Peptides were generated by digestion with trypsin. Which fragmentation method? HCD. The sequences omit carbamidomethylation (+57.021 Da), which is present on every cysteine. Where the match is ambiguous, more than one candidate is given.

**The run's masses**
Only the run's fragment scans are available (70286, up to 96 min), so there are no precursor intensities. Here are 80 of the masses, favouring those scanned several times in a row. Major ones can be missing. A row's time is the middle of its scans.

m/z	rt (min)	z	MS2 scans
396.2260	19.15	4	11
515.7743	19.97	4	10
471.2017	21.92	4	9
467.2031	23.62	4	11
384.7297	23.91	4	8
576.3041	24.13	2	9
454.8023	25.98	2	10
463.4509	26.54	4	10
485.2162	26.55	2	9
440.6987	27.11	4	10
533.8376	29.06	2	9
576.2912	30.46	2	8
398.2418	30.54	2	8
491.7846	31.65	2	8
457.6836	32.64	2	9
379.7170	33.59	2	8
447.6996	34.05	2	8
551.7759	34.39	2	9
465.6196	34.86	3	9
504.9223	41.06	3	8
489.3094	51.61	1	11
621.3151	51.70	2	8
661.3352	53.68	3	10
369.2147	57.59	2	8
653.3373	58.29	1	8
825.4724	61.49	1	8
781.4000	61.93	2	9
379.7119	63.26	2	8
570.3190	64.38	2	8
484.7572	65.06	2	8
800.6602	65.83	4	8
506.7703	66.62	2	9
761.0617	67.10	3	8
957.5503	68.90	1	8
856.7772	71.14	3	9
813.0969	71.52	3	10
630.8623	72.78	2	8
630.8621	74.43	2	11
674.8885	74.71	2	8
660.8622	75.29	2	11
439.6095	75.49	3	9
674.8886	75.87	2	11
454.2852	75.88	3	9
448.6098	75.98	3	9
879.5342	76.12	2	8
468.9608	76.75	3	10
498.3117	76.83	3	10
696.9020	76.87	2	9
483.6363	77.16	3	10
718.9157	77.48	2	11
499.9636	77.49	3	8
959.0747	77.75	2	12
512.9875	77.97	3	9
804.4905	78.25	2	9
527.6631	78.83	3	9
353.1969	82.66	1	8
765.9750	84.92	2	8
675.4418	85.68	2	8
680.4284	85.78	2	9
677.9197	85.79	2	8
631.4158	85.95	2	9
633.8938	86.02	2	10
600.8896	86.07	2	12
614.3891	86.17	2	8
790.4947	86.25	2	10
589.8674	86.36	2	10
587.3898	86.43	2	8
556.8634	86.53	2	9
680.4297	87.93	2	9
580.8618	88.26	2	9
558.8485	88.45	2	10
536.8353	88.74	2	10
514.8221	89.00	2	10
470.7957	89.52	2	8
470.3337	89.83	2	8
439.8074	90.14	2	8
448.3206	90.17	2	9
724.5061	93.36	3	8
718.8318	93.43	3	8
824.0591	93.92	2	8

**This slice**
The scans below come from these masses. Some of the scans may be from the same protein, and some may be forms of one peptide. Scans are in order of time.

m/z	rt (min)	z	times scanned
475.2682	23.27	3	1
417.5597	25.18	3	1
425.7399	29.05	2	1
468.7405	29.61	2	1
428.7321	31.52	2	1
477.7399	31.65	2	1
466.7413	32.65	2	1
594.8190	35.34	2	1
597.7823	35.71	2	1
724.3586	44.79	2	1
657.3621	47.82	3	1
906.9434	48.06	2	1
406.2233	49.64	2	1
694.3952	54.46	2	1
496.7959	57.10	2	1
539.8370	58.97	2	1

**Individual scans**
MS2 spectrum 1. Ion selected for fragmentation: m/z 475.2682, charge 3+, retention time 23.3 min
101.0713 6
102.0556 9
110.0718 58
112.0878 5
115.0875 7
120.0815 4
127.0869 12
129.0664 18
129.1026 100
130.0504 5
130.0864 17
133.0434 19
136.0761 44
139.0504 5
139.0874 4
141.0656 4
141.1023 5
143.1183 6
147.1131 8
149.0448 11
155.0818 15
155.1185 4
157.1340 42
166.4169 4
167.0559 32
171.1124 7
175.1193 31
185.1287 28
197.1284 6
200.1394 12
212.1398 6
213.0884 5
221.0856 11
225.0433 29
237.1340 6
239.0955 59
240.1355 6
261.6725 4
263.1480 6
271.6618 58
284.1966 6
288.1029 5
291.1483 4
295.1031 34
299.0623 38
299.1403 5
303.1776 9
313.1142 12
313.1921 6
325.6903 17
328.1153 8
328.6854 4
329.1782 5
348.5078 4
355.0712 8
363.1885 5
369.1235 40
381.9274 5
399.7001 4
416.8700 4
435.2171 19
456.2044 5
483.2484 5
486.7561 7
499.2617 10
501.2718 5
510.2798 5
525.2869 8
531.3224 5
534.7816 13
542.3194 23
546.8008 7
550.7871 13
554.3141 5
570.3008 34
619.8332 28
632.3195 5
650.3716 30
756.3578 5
Ions assigned: 175.1193 -> y_1 +R | 542.3194 -> y_4 +PNR | 271.6618 -> y_4(2+) | 329.1782 -> y_5(2+) +D | 435.2171 -> y_7(2+) +PD | 499.2617 -> y_8(2+) +K | 534.7816 -> y_9(2+) +A | 570.3008 -> y_10(2+) +A | 619.8332 -> y_11(2+) +V | 185.1287 -> b_2 +AL | 284.1966 -> b_3 +V | 525.2869 -> y_4-NH3 | 263.1480 -> y_4-NH3(2+) | 157.1340 -> a_2 | 328.1153 -> internal PDD | 112.0878 -> imm R-NH3
Best match: ALVAAKPDDPNRR with an M+1 precursor
Estimated probability: 99%
Also possible: none

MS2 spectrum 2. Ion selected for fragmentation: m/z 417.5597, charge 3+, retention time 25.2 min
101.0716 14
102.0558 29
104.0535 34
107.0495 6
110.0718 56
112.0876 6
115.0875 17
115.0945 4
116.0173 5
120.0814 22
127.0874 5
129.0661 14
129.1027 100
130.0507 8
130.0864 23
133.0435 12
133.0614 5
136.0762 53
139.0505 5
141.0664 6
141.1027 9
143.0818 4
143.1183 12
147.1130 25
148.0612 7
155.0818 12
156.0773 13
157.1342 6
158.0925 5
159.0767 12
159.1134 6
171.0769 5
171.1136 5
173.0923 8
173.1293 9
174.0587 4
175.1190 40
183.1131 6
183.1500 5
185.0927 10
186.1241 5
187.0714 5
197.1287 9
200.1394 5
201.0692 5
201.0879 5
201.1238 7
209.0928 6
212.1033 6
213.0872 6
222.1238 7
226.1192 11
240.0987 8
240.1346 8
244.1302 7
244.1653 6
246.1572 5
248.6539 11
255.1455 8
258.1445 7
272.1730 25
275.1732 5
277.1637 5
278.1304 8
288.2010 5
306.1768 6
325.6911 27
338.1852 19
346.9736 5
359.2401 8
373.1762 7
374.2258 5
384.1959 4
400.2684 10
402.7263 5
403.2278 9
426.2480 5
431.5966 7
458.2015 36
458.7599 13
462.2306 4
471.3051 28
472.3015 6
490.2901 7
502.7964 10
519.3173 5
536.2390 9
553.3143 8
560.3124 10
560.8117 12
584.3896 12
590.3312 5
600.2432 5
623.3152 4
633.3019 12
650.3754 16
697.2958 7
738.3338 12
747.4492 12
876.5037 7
Ions assigned: 175.1190 -> y_1 +R | 272.1730 -> y_2 +P | 400.2684 -> y_3 +K | 471.3051 -> y_4 +A | 584.3896 -> y_5 +L | 747.4492 -> y_6 +Y | 374.2258 -> y_6(2+) | 876.5037 -> y_7 +E | 502.7964 -> y_8(2+) +K | 560.3124 -> y_9(2+) +D | 158.0925 -> y_1-NH3 | 255.1455 -> y_2-NH3 | 536.2390 -> internal DKEY | 102.0558 -> imm E | 104.0535 -> imm M | 112.0876 -> imm R-NH3 | 136.0762 -> imm Y | 560.8117 -> y_9(2+) 13C
Best match: MDKEYLAKPR
Estimated probability: 99%
Also possible: none

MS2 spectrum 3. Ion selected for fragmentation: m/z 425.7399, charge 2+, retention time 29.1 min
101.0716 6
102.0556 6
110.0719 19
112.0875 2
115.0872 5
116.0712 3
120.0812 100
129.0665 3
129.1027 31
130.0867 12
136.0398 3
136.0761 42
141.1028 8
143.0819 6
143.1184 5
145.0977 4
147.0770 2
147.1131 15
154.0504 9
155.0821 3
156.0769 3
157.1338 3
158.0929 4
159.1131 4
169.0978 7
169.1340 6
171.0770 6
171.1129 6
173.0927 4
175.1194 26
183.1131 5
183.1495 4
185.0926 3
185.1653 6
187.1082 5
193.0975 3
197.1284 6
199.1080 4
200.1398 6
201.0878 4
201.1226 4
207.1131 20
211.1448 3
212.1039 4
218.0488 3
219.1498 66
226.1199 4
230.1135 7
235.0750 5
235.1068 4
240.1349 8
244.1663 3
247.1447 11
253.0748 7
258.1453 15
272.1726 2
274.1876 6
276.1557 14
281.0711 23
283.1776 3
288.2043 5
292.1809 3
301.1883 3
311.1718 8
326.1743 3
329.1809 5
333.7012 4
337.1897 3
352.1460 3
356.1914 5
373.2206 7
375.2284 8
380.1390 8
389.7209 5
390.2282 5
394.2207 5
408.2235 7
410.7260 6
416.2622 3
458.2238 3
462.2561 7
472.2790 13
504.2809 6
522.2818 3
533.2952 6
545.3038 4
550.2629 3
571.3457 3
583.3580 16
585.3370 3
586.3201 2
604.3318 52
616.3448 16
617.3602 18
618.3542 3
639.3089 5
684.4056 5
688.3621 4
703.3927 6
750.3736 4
Ions assigned: 147.1131 -> y_1 +K | 276.1557 -> y_2 +E | 375.2284 -> y_3 +V | 462.2561 -> y_4 +S | 533.2952 -> y_5 +A | 604.3318 -> y_6 +A | 703.3927 -> y_7 +V | 247.1447 -> b_2 +FV | 129.1027 -> y_1-H2O | 130.0867 -> y_1-NH3 | 258.1453 -> y_2-H2O | 586.3201 -> y_6-H2O | 219.1498 -> a_2 | 212.1039 -> internal AAS-H2O | 230.1135 -> internal AAS | 329.1809 -> internal VAAS | 102.0556 -> imm E | 120.0812 -> imm F
Best match: FVAASVEK
Estimated probability: 99%
Also possible: none

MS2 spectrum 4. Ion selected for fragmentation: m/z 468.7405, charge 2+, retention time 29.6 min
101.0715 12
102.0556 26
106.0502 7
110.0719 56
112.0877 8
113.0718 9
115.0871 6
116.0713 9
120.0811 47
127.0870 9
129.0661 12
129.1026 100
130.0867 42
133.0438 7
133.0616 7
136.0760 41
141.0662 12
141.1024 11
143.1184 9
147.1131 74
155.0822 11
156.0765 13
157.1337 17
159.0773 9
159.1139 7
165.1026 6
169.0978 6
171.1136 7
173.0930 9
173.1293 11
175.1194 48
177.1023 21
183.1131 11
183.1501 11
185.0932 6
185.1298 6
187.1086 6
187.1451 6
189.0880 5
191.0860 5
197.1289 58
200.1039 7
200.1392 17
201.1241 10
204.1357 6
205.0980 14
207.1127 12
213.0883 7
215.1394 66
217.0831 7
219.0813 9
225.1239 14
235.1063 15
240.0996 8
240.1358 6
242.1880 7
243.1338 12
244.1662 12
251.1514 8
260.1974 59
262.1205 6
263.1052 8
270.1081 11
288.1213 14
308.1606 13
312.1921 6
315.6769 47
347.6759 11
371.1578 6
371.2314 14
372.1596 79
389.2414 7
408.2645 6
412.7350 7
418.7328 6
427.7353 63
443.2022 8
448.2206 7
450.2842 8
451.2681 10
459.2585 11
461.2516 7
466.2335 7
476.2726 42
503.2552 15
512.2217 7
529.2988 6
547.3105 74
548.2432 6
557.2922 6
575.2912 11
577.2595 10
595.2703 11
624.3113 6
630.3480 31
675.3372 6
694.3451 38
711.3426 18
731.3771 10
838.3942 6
Ions assigned: 147.1131 -> y_1 +K | 260.1974 -> y_2 +I | 389.2414 -> y_3 +E | 476.2726 -> y_4 +S | 547.3105 -> y_5 +A | 694.3451 -> y_6 +M[+15.9949] | 347.6759 -> y_6(2+) | 243.1338 -> b_2 +EL | 548.2432 -> b_5 +M[+15.9949]AS | 129.1026 -> y_1-H2O | 130.0867 -> y_1-NH3 | 242.1880 -> y_2-H2O | 371.2314 -> y_3-H2O | 529.2988 -> y_5-H2O | 630.3480 -> y_6-CH4SO | 315.6769 -> y_6-CH4SO(2+) | 225.1239 -> b_2-H2O | 372.1596 -> b_3-H2O | 102.0556 -> a_1 | 215.1394 -> a_2 | 270.1081 -> internal ASE-H2O | 288.1213 -> internal ASE
Best match: ELM[+15.9949]ASEIK
Estimated probability: 99%
Also possible: none

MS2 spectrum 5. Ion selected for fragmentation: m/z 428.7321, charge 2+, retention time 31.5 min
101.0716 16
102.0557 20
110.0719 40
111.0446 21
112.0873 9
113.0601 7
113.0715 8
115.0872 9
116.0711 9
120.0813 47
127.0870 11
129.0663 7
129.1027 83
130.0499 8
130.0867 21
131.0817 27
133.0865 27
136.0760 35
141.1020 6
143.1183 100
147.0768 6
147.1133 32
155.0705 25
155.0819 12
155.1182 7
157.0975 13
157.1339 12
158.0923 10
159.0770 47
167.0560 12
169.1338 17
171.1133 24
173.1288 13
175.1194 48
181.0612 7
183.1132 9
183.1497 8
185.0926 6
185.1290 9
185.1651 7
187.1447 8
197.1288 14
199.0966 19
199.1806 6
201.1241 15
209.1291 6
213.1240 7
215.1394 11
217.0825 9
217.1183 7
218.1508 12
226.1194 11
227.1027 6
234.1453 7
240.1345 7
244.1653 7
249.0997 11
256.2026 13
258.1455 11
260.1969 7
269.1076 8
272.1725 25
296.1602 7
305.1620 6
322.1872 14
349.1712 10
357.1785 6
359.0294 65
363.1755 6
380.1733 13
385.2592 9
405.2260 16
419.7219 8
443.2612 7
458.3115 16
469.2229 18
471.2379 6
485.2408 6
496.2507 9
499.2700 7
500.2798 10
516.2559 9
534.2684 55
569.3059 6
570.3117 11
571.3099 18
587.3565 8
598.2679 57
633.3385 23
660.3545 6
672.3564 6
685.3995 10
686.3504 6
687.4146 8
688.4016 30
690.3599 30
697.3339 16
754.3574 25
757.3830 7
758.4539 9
Ions assigned: 175.1194 -> y_1 +R | 385.2592 -> y_3 +PL | 500.2798 -> y_4 +D | 686.3504 -> y_6 +AD | 757.3830 -> y_7 +A | 171.1133 -> b_2 +VA | 357.1785 -> b_4 +AD | 158.0923 -> y_1-NH3 | 143.1183 -> a_2 | 419.7219 -> precursor-H2O(2+) | 112.0873 -> imm R-NH3
Best match: VAADDPLR
Estimated probability: 90%
Also possible: none

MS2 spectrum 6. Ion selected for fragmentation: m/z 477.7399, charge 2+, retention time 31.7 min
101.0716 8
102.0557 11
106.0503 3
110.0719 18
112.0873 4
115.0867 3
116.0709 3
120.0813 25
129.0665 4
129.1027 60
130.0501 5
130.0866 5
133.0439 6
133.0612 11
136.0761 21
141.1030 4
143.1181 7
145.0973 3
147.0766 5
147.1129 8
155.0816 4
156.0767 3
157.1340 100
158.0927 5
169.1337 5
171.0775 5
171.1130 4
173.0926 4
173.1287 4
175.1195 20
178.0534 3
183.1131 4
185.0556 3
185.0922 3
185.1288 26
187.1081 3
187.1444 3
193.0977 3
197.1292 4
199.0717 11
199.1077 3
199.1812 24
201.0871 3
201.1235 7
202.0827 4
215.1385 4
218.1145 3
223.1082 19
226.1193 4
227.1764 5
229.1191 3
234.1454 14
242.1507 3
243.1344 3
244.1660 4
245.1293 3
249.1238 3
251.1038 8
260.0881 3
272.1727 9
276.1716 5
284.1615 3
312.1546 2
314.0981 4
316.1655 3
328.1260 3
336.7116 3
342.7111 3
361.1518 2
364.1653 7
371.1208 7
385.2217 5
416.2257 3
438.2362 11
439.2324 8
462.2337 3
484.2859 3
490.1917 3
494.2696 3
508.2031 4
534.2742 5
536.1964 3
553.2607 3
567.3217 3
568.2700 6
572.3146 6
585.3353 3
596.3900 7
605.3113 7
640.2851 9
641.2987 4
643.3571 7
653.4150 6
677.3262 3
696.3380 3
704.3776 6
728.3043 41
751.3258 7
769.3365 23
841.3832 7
Ions assigned: 175.1195 -> y_1 +R | 439.2324 -> y_3 +TY | 568.2700 -> y_4 +E | 728.3043 -> y_5 +C | 841.3832 -> y_6 +I | 227.1764 -> b_2 +II | 158.0927 -> y_1-NH3 | 199.1812 -> a_2 | 102.0557 -> imm E | 112.0873 -> imm R-NH3 | 133.0439 -> imm C(cam) | 136.0761 -> imm Y
Best match: IICETYR
Estimated probability: 98%
Also possible: none

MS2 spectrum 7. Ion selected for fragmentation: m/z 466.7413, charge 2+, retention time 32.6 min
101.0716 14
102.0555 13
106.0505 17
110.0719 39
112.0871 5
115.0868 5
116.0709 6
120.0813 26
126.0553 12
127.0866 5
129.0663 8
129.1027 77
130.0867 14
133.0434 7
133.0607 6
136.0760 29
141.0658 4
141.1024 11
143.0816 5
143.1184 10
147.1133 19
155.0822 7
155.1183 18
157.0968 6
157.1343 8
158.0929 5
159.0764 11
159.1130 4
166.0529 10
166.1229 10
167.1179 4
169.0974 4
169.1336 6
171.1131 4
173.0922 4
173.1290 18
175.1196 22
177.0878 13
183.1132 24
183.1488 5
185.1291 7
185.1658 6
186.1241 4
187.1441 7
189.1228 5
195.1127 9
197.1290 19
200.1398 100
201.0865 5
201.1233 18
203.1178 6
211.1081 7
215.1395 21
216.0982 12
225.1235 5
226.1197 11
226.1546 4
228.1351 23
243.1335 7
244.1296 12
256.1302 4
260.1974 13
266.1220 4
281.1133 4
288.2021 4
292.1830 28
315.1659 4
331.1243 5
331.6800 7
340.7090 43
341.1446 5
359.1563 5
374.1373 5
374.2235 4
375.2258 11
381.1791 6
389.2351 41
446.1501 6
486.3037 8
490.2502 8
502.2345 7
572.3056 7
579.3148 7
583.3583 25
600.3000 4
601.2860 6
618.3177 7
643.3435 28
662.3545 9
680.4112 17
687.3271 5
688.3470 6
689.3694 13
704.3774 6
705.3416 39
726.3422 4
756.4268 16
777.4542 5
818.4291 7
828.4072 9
Ions assigned: 260.1974 -> y_2 +KL | 375.2258 -> y_3 +D | 490.2502 -> y_4 +D | 618.3177 -> y_5 +Q | 705.3416 -> y_6 +S | 818.4291 -> y_7 +L | 228.1351 -> b_2 +NL | 315.1659 -> b_3 +S | 600.3000 -> y_5-H2O | 601.2860 -> y_5-NH3 | 687.3271 -> y_6-H2O | 211.1081 -> b_2-NH3 | 200.1398 -> a_2 | 101.0716 -> imm Q
Best match: NLSQDDKL
Estimated probability: 90%
Also possible: none

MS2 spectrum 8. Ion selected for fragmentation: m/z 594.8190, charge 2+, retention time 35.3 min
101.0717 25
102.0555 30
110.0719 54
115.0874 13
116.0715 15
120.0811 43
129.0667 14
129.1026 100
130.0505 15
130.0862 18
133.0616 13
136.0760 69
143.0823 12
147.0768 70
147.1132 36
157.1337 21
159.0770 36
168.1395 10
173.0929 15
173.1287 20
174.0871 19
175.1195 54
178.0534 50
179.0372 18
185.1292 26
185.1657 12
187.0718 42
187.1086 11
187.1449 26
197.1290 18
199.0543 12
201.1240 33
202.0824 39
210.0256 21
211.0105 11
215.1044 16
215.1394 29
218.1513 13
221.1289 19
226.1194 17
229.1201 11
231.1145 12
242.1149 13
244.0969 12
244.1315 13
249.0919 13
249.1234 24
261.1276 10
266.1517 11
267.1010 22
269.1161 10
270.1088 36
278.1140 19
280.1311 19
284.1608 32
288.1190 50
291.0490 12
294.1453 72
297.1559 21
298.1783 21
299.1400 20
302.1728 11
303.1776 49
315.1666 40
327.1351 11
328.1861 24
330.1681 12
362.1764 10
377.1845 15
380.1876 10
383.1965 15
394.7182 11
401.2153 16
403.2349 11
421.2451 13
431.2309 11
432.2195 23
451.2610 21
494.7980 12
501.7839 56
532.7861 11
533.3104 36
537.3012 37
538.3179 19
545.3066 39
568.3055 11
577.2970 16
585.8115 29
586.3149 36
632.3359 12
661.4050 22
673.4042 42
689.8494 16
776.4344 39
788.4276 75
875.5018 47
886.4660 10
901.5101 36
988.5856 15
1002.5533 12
Ions assigned: 175.1195 -> y_1 +R | 303.1776 -> y_2 +Q | 432.2195 -> y_3 +E | 545.3066 -> y_4 +I | 673.4042 -> y_5 +K | 788.4276 -> y_6 +D | 394.7182 -> y_6(2+) | 901.5101 -> y_7 +L | 451.2610 -> y_7(2+) | 1002.5533 -> y_8 +T | 501.7839 -> y_8(2+) | 537.3012 -> y_9(2+) +A | 187.0718 -> b_2 +DA | 288.1190 -> b_3 +T | 886.4660 -> b_8 | 270.1088 -> b_3-H2O | 383.1965 -> b_4-H2O | 159.0770 -> a_2 | 585.8115 -> precursor-H2O(2+) | 330.1681 -> internal TLD | 101.0717 -> imm Q | 102.0555 -> imm E | 586.3149 -> precursor-H2O(2+) 13C
Best match: DATLDKIEQR
Estimated probability: 99%
Also possible: none

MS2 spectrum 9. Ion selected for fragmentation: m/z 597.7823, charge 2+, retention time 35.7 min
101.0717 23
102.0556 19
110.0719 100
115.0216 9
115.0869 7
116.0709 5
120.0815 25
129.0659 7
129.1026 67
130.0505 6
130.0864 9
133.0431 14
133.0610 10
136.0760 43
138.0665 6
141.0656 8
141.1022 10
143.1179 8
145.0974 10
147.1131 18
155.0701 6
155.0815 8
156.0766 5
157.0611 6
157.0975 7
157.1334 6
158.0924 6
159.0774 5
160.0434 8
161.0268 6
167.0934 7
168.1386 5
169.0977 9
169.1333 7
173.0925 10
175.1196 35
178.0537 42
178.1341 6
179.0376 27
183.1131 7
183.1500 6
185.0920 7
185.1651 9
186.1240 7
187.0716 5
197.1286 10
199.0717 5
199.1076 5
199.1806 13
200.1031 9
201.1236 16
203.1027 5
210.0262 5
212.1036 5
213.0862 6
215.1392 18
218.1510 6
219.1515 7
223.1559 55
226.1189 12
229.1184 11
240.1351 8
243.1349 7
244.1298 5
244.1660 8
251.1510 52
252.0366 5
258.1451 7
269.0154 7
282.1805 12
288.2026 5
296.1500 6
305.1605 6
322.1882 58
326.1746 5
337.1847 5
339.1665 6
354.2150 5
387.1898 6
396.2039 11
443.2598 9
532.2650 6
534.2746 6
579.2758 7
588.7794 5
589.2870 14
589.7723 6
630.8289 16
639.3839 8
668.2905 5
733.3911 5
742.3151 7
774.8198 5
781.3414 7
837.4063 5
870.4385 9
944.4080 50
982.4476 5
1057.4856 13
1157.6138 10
Ions assigned: 175.1196 -> y_1 +R | 322.1882 -> y_2 +F | 781.3414 -> y_6 | 944.4080 -> y_7 +Y | 1057.4856 -> y_8 +L | 251.1510 -> b_2 +HL | 158.0924 -> y_1-NH3 | 305.1605 -> y_2-NH3 | 396.2039 -> b_3-H2O | 223.1559 -> a_2 | 588.7794 -> precursor-H2O(2+) | 102.0556 -> imm E | 110.0719 -> imm H | 120.0815 -> imm F | 136.0760 -> imm Y
Best match: HLYENTDFR
Estimated probability: 99%
Also possible: none

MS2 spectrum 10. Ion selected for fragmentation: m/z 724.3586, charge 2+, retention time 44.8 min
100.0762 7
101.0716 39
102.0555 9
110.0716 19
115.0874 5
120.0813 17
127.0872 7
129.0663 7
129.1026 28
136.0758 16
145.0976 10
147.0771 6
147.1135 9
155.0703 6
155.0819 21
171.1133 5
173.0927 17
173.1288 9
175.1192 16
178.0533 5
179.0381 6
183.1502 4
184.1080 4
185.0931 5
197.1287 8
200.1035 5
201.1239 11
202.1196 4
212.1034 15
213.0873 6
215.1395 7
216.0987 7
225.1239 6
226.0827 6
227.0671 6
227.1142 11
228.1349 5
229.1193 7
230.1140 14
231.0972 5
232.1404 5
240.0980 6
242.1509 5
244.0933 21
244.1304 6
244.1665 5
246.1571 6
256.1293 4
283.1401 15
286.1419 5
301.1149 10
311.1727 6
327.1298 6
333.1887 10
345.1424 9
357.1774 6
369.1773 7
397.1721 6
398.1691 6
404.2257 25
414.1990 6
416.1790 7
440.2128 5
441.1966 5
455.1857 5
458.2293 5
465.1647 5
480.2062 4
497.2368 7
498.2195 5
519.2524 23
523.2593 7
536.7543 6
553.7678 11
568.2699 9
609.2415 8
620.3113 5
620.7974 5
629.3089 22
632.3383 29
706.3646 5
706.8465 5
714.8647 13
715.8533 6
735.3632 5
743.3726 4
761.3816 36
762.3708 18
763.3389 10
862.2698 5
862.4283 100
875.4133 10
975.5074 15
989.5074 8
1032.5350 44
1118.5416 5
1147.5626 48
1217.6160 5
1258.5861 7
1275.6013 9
Ions assigned: 175.1192 -> y_1 +R | 246.1571 -> y_2 +A | 333.1887 -> y_3 +S | 404.2257 -> y_4 +A | 519.2524 -> y_5 +D | 632.3383 -> y_6 +L | 761.3816 -> y_7 +E | 862.4283 -> y_8 +T | 975.5074 -> y_9 +L | 1032.5350 -> y_10 +G | 1147.5626 -> y_11 +D | 173.0927 -> b_2 +AT | 416.1790 -> b_4 +QD | 743.3726 -> y_7-H2O | 1258.5861 -> y_12-NH3 | 629.3089 -> y_12-H2O(2+) | 155.0819 -> b_2-H2O | 283.1401 -> b_3-H2O | 398.1691 -> b_4-H2O | 455.1857 -> b_5-H2O | 568.2699 -> b_6-H2O | 145.0976 -> a_2 | 171.1133 -> internal GL | 197.1287 -> internal LT-H2O | 201.1239 -> internal LD-CO | 202.1196 -> internal TQ-CO | 212.1034 -> internal TQ-H2O | 213.0873 -> internal TE-H2O | 215.1395 -> internal LT | 216.0987 -> internal QD-CO | 229.1193 -> internal LD | 230.1140 -> internal TQ | 231.0972 -> internal TE | 244.0933 -> internal QD | 286.1419 -> internal DGL | 301.1149 -> internal QDG | 327.1298 -> internal TQD-H2O | 345.1424 -> internal TQD | 414.1990 -> internal QDGL | 101.0716 -> imm Q | 102.0555 -> imm E
Best match: ATQDGLTELDASAR
Estimated probability: 99%
Also possible: none

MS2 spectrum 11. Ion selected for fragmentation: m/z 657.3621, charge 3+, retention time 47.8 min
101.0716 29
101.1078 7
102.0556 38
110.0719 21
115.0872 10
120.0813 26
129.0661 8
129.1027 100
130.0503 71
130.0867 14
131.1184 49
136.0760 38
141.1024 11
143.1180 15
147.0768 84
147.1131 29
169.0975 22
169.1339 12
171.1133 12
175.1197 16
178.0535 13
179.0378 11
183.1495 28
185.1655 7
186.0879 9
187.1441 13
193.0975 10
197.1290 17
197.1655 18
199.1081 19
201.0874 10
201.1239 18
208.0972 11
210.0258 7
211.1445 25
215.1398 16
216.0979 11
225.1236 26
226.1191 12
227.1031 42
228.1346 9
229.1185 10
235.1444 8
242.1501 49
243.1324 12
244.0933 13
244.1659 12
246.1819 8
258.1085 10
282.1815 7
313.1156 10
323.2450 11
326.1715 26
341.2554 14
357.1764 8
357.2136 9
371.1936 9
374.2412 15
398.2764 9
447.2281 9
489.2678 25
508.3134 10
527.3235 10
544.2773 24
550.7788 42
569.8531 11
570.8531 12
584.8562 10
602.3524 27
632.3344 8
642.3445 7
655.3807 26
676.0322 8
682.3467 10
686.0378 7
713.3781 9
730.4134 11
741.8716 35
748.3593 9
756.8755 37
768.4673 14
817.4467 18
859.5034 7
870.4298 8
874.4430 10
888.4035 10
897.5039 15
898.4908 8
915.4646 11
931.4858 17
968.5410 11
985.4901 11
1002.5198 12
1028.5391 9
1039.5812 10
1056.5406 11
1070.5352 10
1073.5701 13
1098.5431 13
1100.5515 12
Ions assigned: 147.1131 -> y_1 +K | 246.1819 -> y_2 +V | 374.2412 -> y_3 +Q | 489.2678 -> y_4 +D | 602.3524 -> y_5 +I | 730.4134 -> y_6 +Q | 817.4467 -> y_7 +S | 931.4858 -> y_8 +N | 1002.5198 -> y_9 +A | 1073.5701 -> y_10 +A | 398.2764 -> b_4 | 527.3235 -> b_5 +E | 655.3807 -> b_6 +Q | 768.4673 -> b_7 +L | 897.5039 -> b_8 +E | 968.5410 -> b_9 +A | 1039.5812 -> b_10 +A | 129.1027 -> y_1-H2O | 130.0867 -> y_1-NH3 | 357.2136 -> y_3-NH3 | 713.3781 -> y_6-NH3 | 985.4901 -> y_9-NH3 | 1056.5406 -> y_10-NH3 | 211.1445 -> b_2-NH3 | 282.1815 -> b_3-NH3 | 141.1024 -> b_3-H2O(2+) | 101.1078 -> a_1 | 357.1764 -> internal VEQ | 371.1936 -> internal EQL | 101.0716 -> imm Q | 102.0556 -> imm E
Best match: KVAVEQLEAANSQIDQVK
Estimated probability: 99%
Also possible: none

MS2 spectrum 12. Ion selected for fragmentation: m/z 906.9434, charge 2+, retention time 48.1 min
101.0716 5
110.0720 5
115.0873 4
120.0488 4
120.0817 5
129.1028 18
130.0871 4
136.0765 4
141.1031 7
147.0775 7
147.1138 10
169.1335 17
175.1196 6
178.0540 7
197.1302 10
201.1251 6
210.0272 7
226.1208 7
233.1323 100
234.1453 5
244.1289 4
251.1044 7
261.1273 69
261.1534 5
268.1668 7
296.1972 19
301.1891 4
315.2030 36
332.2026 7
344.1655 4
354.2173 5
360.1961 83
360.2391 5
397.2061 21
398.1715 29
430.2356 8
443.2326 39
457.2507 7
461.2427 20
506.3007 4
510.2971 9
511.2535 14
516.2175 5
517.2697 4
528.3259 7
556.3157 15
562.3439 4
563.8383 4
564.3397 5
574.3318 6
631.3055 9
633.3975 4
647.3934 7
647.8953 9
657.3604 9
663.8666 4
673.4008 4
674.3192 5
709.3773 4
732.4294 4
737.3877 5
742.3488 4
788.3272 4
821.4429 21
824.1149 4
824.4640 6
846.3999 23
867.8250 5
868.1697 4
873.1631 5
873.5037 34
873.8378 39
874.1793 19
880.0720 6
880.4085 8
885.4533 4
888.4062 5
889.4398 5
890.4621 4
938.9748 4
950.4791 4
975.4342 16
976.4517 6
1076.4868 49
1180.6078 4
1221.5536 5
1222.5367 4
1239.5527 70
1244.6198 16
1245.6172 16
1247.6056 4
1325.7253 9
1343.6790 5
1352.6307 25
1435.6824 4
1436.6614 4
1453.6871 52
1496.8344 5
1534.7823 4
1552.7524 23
Ions assigned: 147.1138 -> y_1 +K | 315.2030 -> y_3 +PA | 430.2356 -> y_4 +D | 517.2697 -> y_5 +S | 631.3055 -> y_6 +N | 846.3999 -> y_8 +SQ | 975.4342 -> y_9 +E | 1076.4868 -> y_10 +T | 1239.5527 -> y_11 +Y | 1352.6307 -> y_12 +L | 1453.6871 -> y_13 +T | 1552.7524 -> y_14 +V | 261.1273 -> b_2 +M[+15.9949]I | 360.1961 -> b_3 +V | 461.2427 -> b_4 +T | 574.3318 -> b_5 +L | 737.3877 -> b_6 +Y | 129.1028 -> y_1-H2O | 130.0871 -> y_1-NH3 | 201.1251 -> y_2-NH3 | 742.3488 -> y_7-NH3 | 1221.5536 -> y_11-H2O | 1222.5367 -> y_11-NH3 | 1435.6824 -> y_13-H2O | 1436.6614 -> y_13-NH3 | 197.1302 -> b_2-CH4SO | 296.1972 -> b_3-CH4SO | 443.2326 -> b_4-H2O | 556.3157 -> b_5-H2O | 120.0488 -> a_1 | 233.1323 -> a_2 | 332.2026 -> a_3 | 101.0716 -> imm Q | 136.0765 -> imm Y
Best match: M[+15.9949]IVTLYTESQNSDPAK
Estimated probability: 99%
Also possible: none

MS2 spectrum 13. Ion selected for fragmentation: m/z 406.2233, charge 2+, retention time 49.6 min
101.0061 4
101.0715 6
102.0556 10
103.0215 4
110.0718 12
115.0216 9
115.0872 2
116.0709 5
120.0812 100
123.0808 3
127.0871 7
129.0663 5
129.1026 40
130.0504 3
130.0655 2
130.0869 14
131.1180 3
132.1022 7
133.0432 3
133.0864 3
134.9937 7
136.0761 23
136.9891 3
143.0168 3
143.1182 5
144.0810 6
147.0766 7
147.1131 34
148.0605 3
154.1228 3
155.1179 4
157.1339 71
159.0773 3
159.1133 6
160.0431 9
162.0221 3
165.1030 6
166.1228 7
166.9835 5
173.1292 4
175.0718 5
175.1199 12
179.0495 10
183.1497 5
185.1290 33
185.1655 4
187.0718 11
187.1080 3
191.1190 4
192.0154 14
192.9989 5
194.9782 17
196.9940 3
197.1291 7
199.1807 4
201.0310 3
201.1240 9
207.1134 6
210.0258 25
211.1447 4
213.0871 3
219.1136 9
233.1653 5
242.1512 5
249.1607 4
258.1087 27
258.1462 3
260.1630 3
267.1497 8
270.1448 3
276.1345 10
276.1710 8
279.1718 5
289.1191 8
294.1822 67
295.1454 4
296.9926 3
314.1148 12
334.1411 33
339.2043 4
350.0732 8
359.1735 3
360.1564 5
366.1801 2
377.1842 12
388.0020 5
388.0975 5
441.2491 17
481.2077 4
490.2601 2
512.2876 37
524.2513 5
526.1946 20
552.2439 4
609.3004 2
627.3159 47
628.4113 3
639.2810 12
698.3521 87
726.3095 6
Ions assigned: 147.1131 -> y_1 +K | 294.1822 -> y_2 +F | 441.2491 -> y_3 +F | 512.2876 -> y_4 +A | 627.3159 -> y_5 +D | 698.3521 -> y_6 +A | 185.1290 -> b_2 +IA | 129.1026 -> y_1-H2O | 130.0869 -> y_1-NH3 | 276.1710 -> y_2-H2O | 609.3004 -> y_5-H2O | 157.1339 -> a_2 | 159.0773 -> internal AD-CO | 187.0718 -> internal AD | 191.1190 -> internal AF-CO | 219.1136 -> internal AF | 258.1087 -> internal ADA | 267.1497 -> internal FF-CO | 295.1454 -> internal FF | 334.1411 -> internal DAF | 366.1801 -> internal AFF | 481.2077 -> internal DAFF | 120.0812 -> imm F
Best match: IADAFFK
Estimated probability: 99%
Also possible: none

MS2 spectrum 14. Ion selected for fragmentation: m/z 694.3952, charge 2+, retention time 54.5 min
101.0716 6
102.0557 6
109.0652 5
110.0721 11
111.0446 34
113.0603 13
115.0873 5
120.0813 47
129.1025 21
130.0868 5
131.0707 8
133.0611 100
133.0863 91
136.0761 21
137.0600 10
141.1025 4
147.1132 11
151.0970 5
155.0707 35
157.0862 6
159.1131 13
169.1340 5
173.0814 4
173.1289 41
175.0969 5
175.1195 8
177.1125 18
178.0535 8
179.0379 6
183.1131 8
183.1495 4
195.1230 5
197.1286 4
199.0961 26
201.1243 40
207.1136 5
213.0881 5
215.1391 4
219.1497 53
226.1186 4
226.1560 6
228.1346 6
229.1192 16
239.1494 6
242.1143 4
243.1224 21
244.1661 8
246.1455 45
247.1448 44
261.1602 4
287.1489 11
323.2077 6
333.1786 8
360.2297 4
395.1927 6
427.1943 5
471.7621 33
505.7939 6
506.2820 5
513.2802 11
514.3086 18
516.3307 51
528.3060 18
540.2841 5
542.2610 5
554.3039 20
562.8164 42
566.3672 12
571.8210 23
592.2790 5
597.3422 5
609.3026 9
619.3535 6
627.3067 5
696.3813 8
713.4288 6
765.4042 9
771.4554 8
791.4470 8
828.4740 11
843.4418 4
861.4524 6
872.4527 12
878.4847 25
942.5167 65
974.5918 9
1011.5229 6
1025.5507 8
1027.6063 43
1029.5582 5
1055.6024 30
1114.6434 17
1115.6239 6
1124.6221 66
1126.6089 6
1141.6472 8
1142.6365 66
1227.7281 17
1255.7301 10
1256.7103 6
Ions assigned: 133.0611 -> y_1 +N | 246.1455 -> y_2 +I | 333.1786 -> y_3 +S | 872.4527 -> y_9 | 247.1448 -> b_2 +VF | 360.2297 -> b_3 +L | 516.3307 -> b_4 +R | 771.4554 -> b_7 +PGT | 828.4740 -> b_8 +G | 942.5167 -> b_9 +N | 471.7621 -> b_9(2+) | 1055.6024 -> b_10 +I | 528.3060 -> b_10(2+) | 1142.6365 -> b_11 +S | 571.8210 -> b_11(2+) | 1255.7301 -> b_12 +I | 228.1346 -> y_2-H2O | 229.1192 -> y_2-NH3 | 1011.5229 -> y_10-NH3 | 1124.6221 -> b_11-H2O | 562.8164 -> b_11-H2O(2+) | 619.3535 -> b_12-H2O(2+) | 219.1497 -> a_2 | 1027.6063 -> a_10 | 1114.6434 -> a_11 | 1227.7281 -> a_12 | 173.1289 -> internal IS-CO | 183.1131 -> internal IS-H2O | 201.1243 -> internal IS | 261.1602 -> internal FL | 427.1943 -> internal PGTGN | 120.0813 -> imm F
Best match: VFLRPGTGNISIN
Estimated probability: 99%
Also possible: none

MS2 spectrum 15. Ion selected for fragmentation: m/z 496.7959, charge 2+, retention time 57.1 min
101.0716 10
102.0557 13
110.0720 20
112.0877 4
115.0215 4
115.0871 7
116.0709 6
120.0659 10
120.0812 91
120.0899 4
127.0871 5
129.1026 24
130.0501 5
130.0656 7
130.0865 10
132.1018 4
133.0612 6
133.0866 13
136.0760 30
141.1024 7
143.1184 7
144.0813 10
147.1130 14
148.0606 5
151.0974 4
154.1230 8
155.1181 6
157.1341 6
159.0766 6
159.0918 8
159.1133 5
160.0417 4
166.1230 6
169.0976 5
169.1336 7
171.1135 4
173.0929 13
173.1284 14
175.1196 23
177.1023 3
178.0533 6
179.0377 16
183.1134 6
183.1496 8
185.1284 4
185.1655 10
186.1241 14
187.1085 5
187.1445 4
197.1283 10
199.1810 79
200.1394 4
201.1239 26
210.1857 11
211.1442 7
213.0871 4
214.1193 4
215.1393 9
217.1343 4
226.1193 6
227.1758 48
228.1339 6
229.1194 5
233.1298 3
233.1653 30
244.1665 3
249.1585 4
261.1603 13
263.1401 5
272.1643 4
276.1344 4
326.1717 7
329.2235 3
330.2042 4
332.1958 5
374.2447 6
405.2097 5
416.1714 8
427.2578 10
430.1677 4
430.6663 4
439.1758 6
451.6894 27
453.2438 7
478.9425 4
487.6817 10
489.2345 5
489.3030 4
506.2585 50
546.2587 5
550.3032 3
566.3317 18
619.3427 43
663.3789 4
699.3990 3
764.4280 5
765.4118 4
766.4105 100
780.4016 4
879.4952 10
Ions assigned: 175.1196 -> y_1 +R | 405.2097 -> y_3 +TE | 506.2585 -> y_4 +T | 619.3427 -> y_5 +I | 766.4105 -> y_6 +F | 879.4952 -> y_7 +L | 227.1758 -> b_2 +LL | 374.2447 -> b_3 +F | 489.2345 -> y_4-NH3 | 199.1810 -> a_2 | 102.0557 -> imm E | 112.0877 -> imm R-NH3 | 120.0812 -> imm F
Best match: LLFITTER
Estimated probability: 95%
Also possible: none

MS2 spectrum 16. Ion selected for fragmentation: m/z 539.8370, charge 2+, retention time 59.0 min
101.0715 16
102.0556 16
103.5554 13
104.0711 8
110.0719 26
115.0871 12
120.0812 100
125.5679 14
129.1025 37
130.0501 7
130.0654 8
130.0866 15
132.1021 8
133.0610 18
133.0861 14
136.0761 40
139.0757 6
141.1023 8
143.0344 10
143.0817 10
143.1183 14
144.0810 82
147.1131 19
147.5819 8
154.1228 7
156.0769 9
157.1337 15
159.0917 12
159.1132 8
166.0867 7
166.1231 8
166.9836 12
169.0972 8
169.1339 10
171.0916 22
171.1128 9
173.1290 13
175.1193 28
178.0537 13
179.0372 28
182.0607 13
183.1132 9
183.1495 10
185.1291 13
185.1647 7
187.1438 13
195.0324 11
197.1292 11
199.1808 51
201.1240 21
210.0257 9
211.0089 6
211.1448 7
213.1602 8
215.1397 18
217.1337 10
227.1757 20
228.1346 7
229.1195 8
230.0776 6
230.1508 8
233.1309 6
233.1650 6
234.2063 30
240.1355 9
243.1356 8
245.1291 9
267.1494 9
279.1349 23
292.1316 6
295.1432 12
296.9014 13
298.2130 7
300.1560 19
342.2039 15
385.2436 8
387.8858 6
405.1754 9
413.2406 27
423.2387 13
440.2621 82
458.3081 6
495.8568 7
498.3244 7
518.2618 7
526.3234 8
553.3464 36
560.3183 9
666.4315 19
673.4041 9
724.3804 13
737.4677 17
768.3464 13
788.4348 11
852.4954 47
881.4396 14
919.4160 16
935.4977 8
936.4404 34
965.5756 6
Ions assigned: 175.1193 -> y_1 +R | 440.2621 -> y_4 +PPA | 553.3464 -> y_5 +L | 666.4315 -> y_6 +L | 737.4677 -> y_7 +A | 852.4954 -> y_8 +D | 965.5756 -> y_9 +L | 227.1757 -> b_2 +IL | 342.2039 -> b_3 +D | 413.2406 -> b_4 +A | 526.3234 -> b_5 +L | 423.2387 -> y_4-NH3 | 199.1808 -> a_2 | 385.2436 -> a_4 | 298.2130 -> internal ALL | 300.1560 -> internal LDA
Best match: ILDALLPPAR
Estimated probability: 99%
Also possible: none

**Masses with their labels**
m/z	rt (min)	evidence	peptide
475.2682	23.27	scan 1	ALVAAKPDDPNRR with an M+1 precursor
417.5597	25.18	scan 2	MDKEYLAKPR
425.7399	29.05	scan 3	FVAASVEK
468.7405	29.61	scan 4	ELM[+15.9949]ASEIK
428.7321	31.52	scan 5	VAADDPLR
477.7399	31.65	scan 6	IICETYR
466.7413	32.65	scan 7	NLSQDDKL
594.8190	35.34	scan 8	DATLDKIEQR
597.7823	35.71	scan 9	HLYENTDFR
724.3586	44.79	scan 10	ATQDGLTELDASAR
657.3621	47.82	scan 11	KVAVEQLEAANSQIDQVK
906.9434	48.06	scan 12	M[+15.9949]IVTLYTESQNSDPAK
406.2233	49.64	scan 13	IADAFFK
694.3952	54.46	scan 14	VFLRPGTGNISIN
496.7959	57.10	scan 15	LLFITTER
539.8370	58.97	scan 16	ILDALLPPAR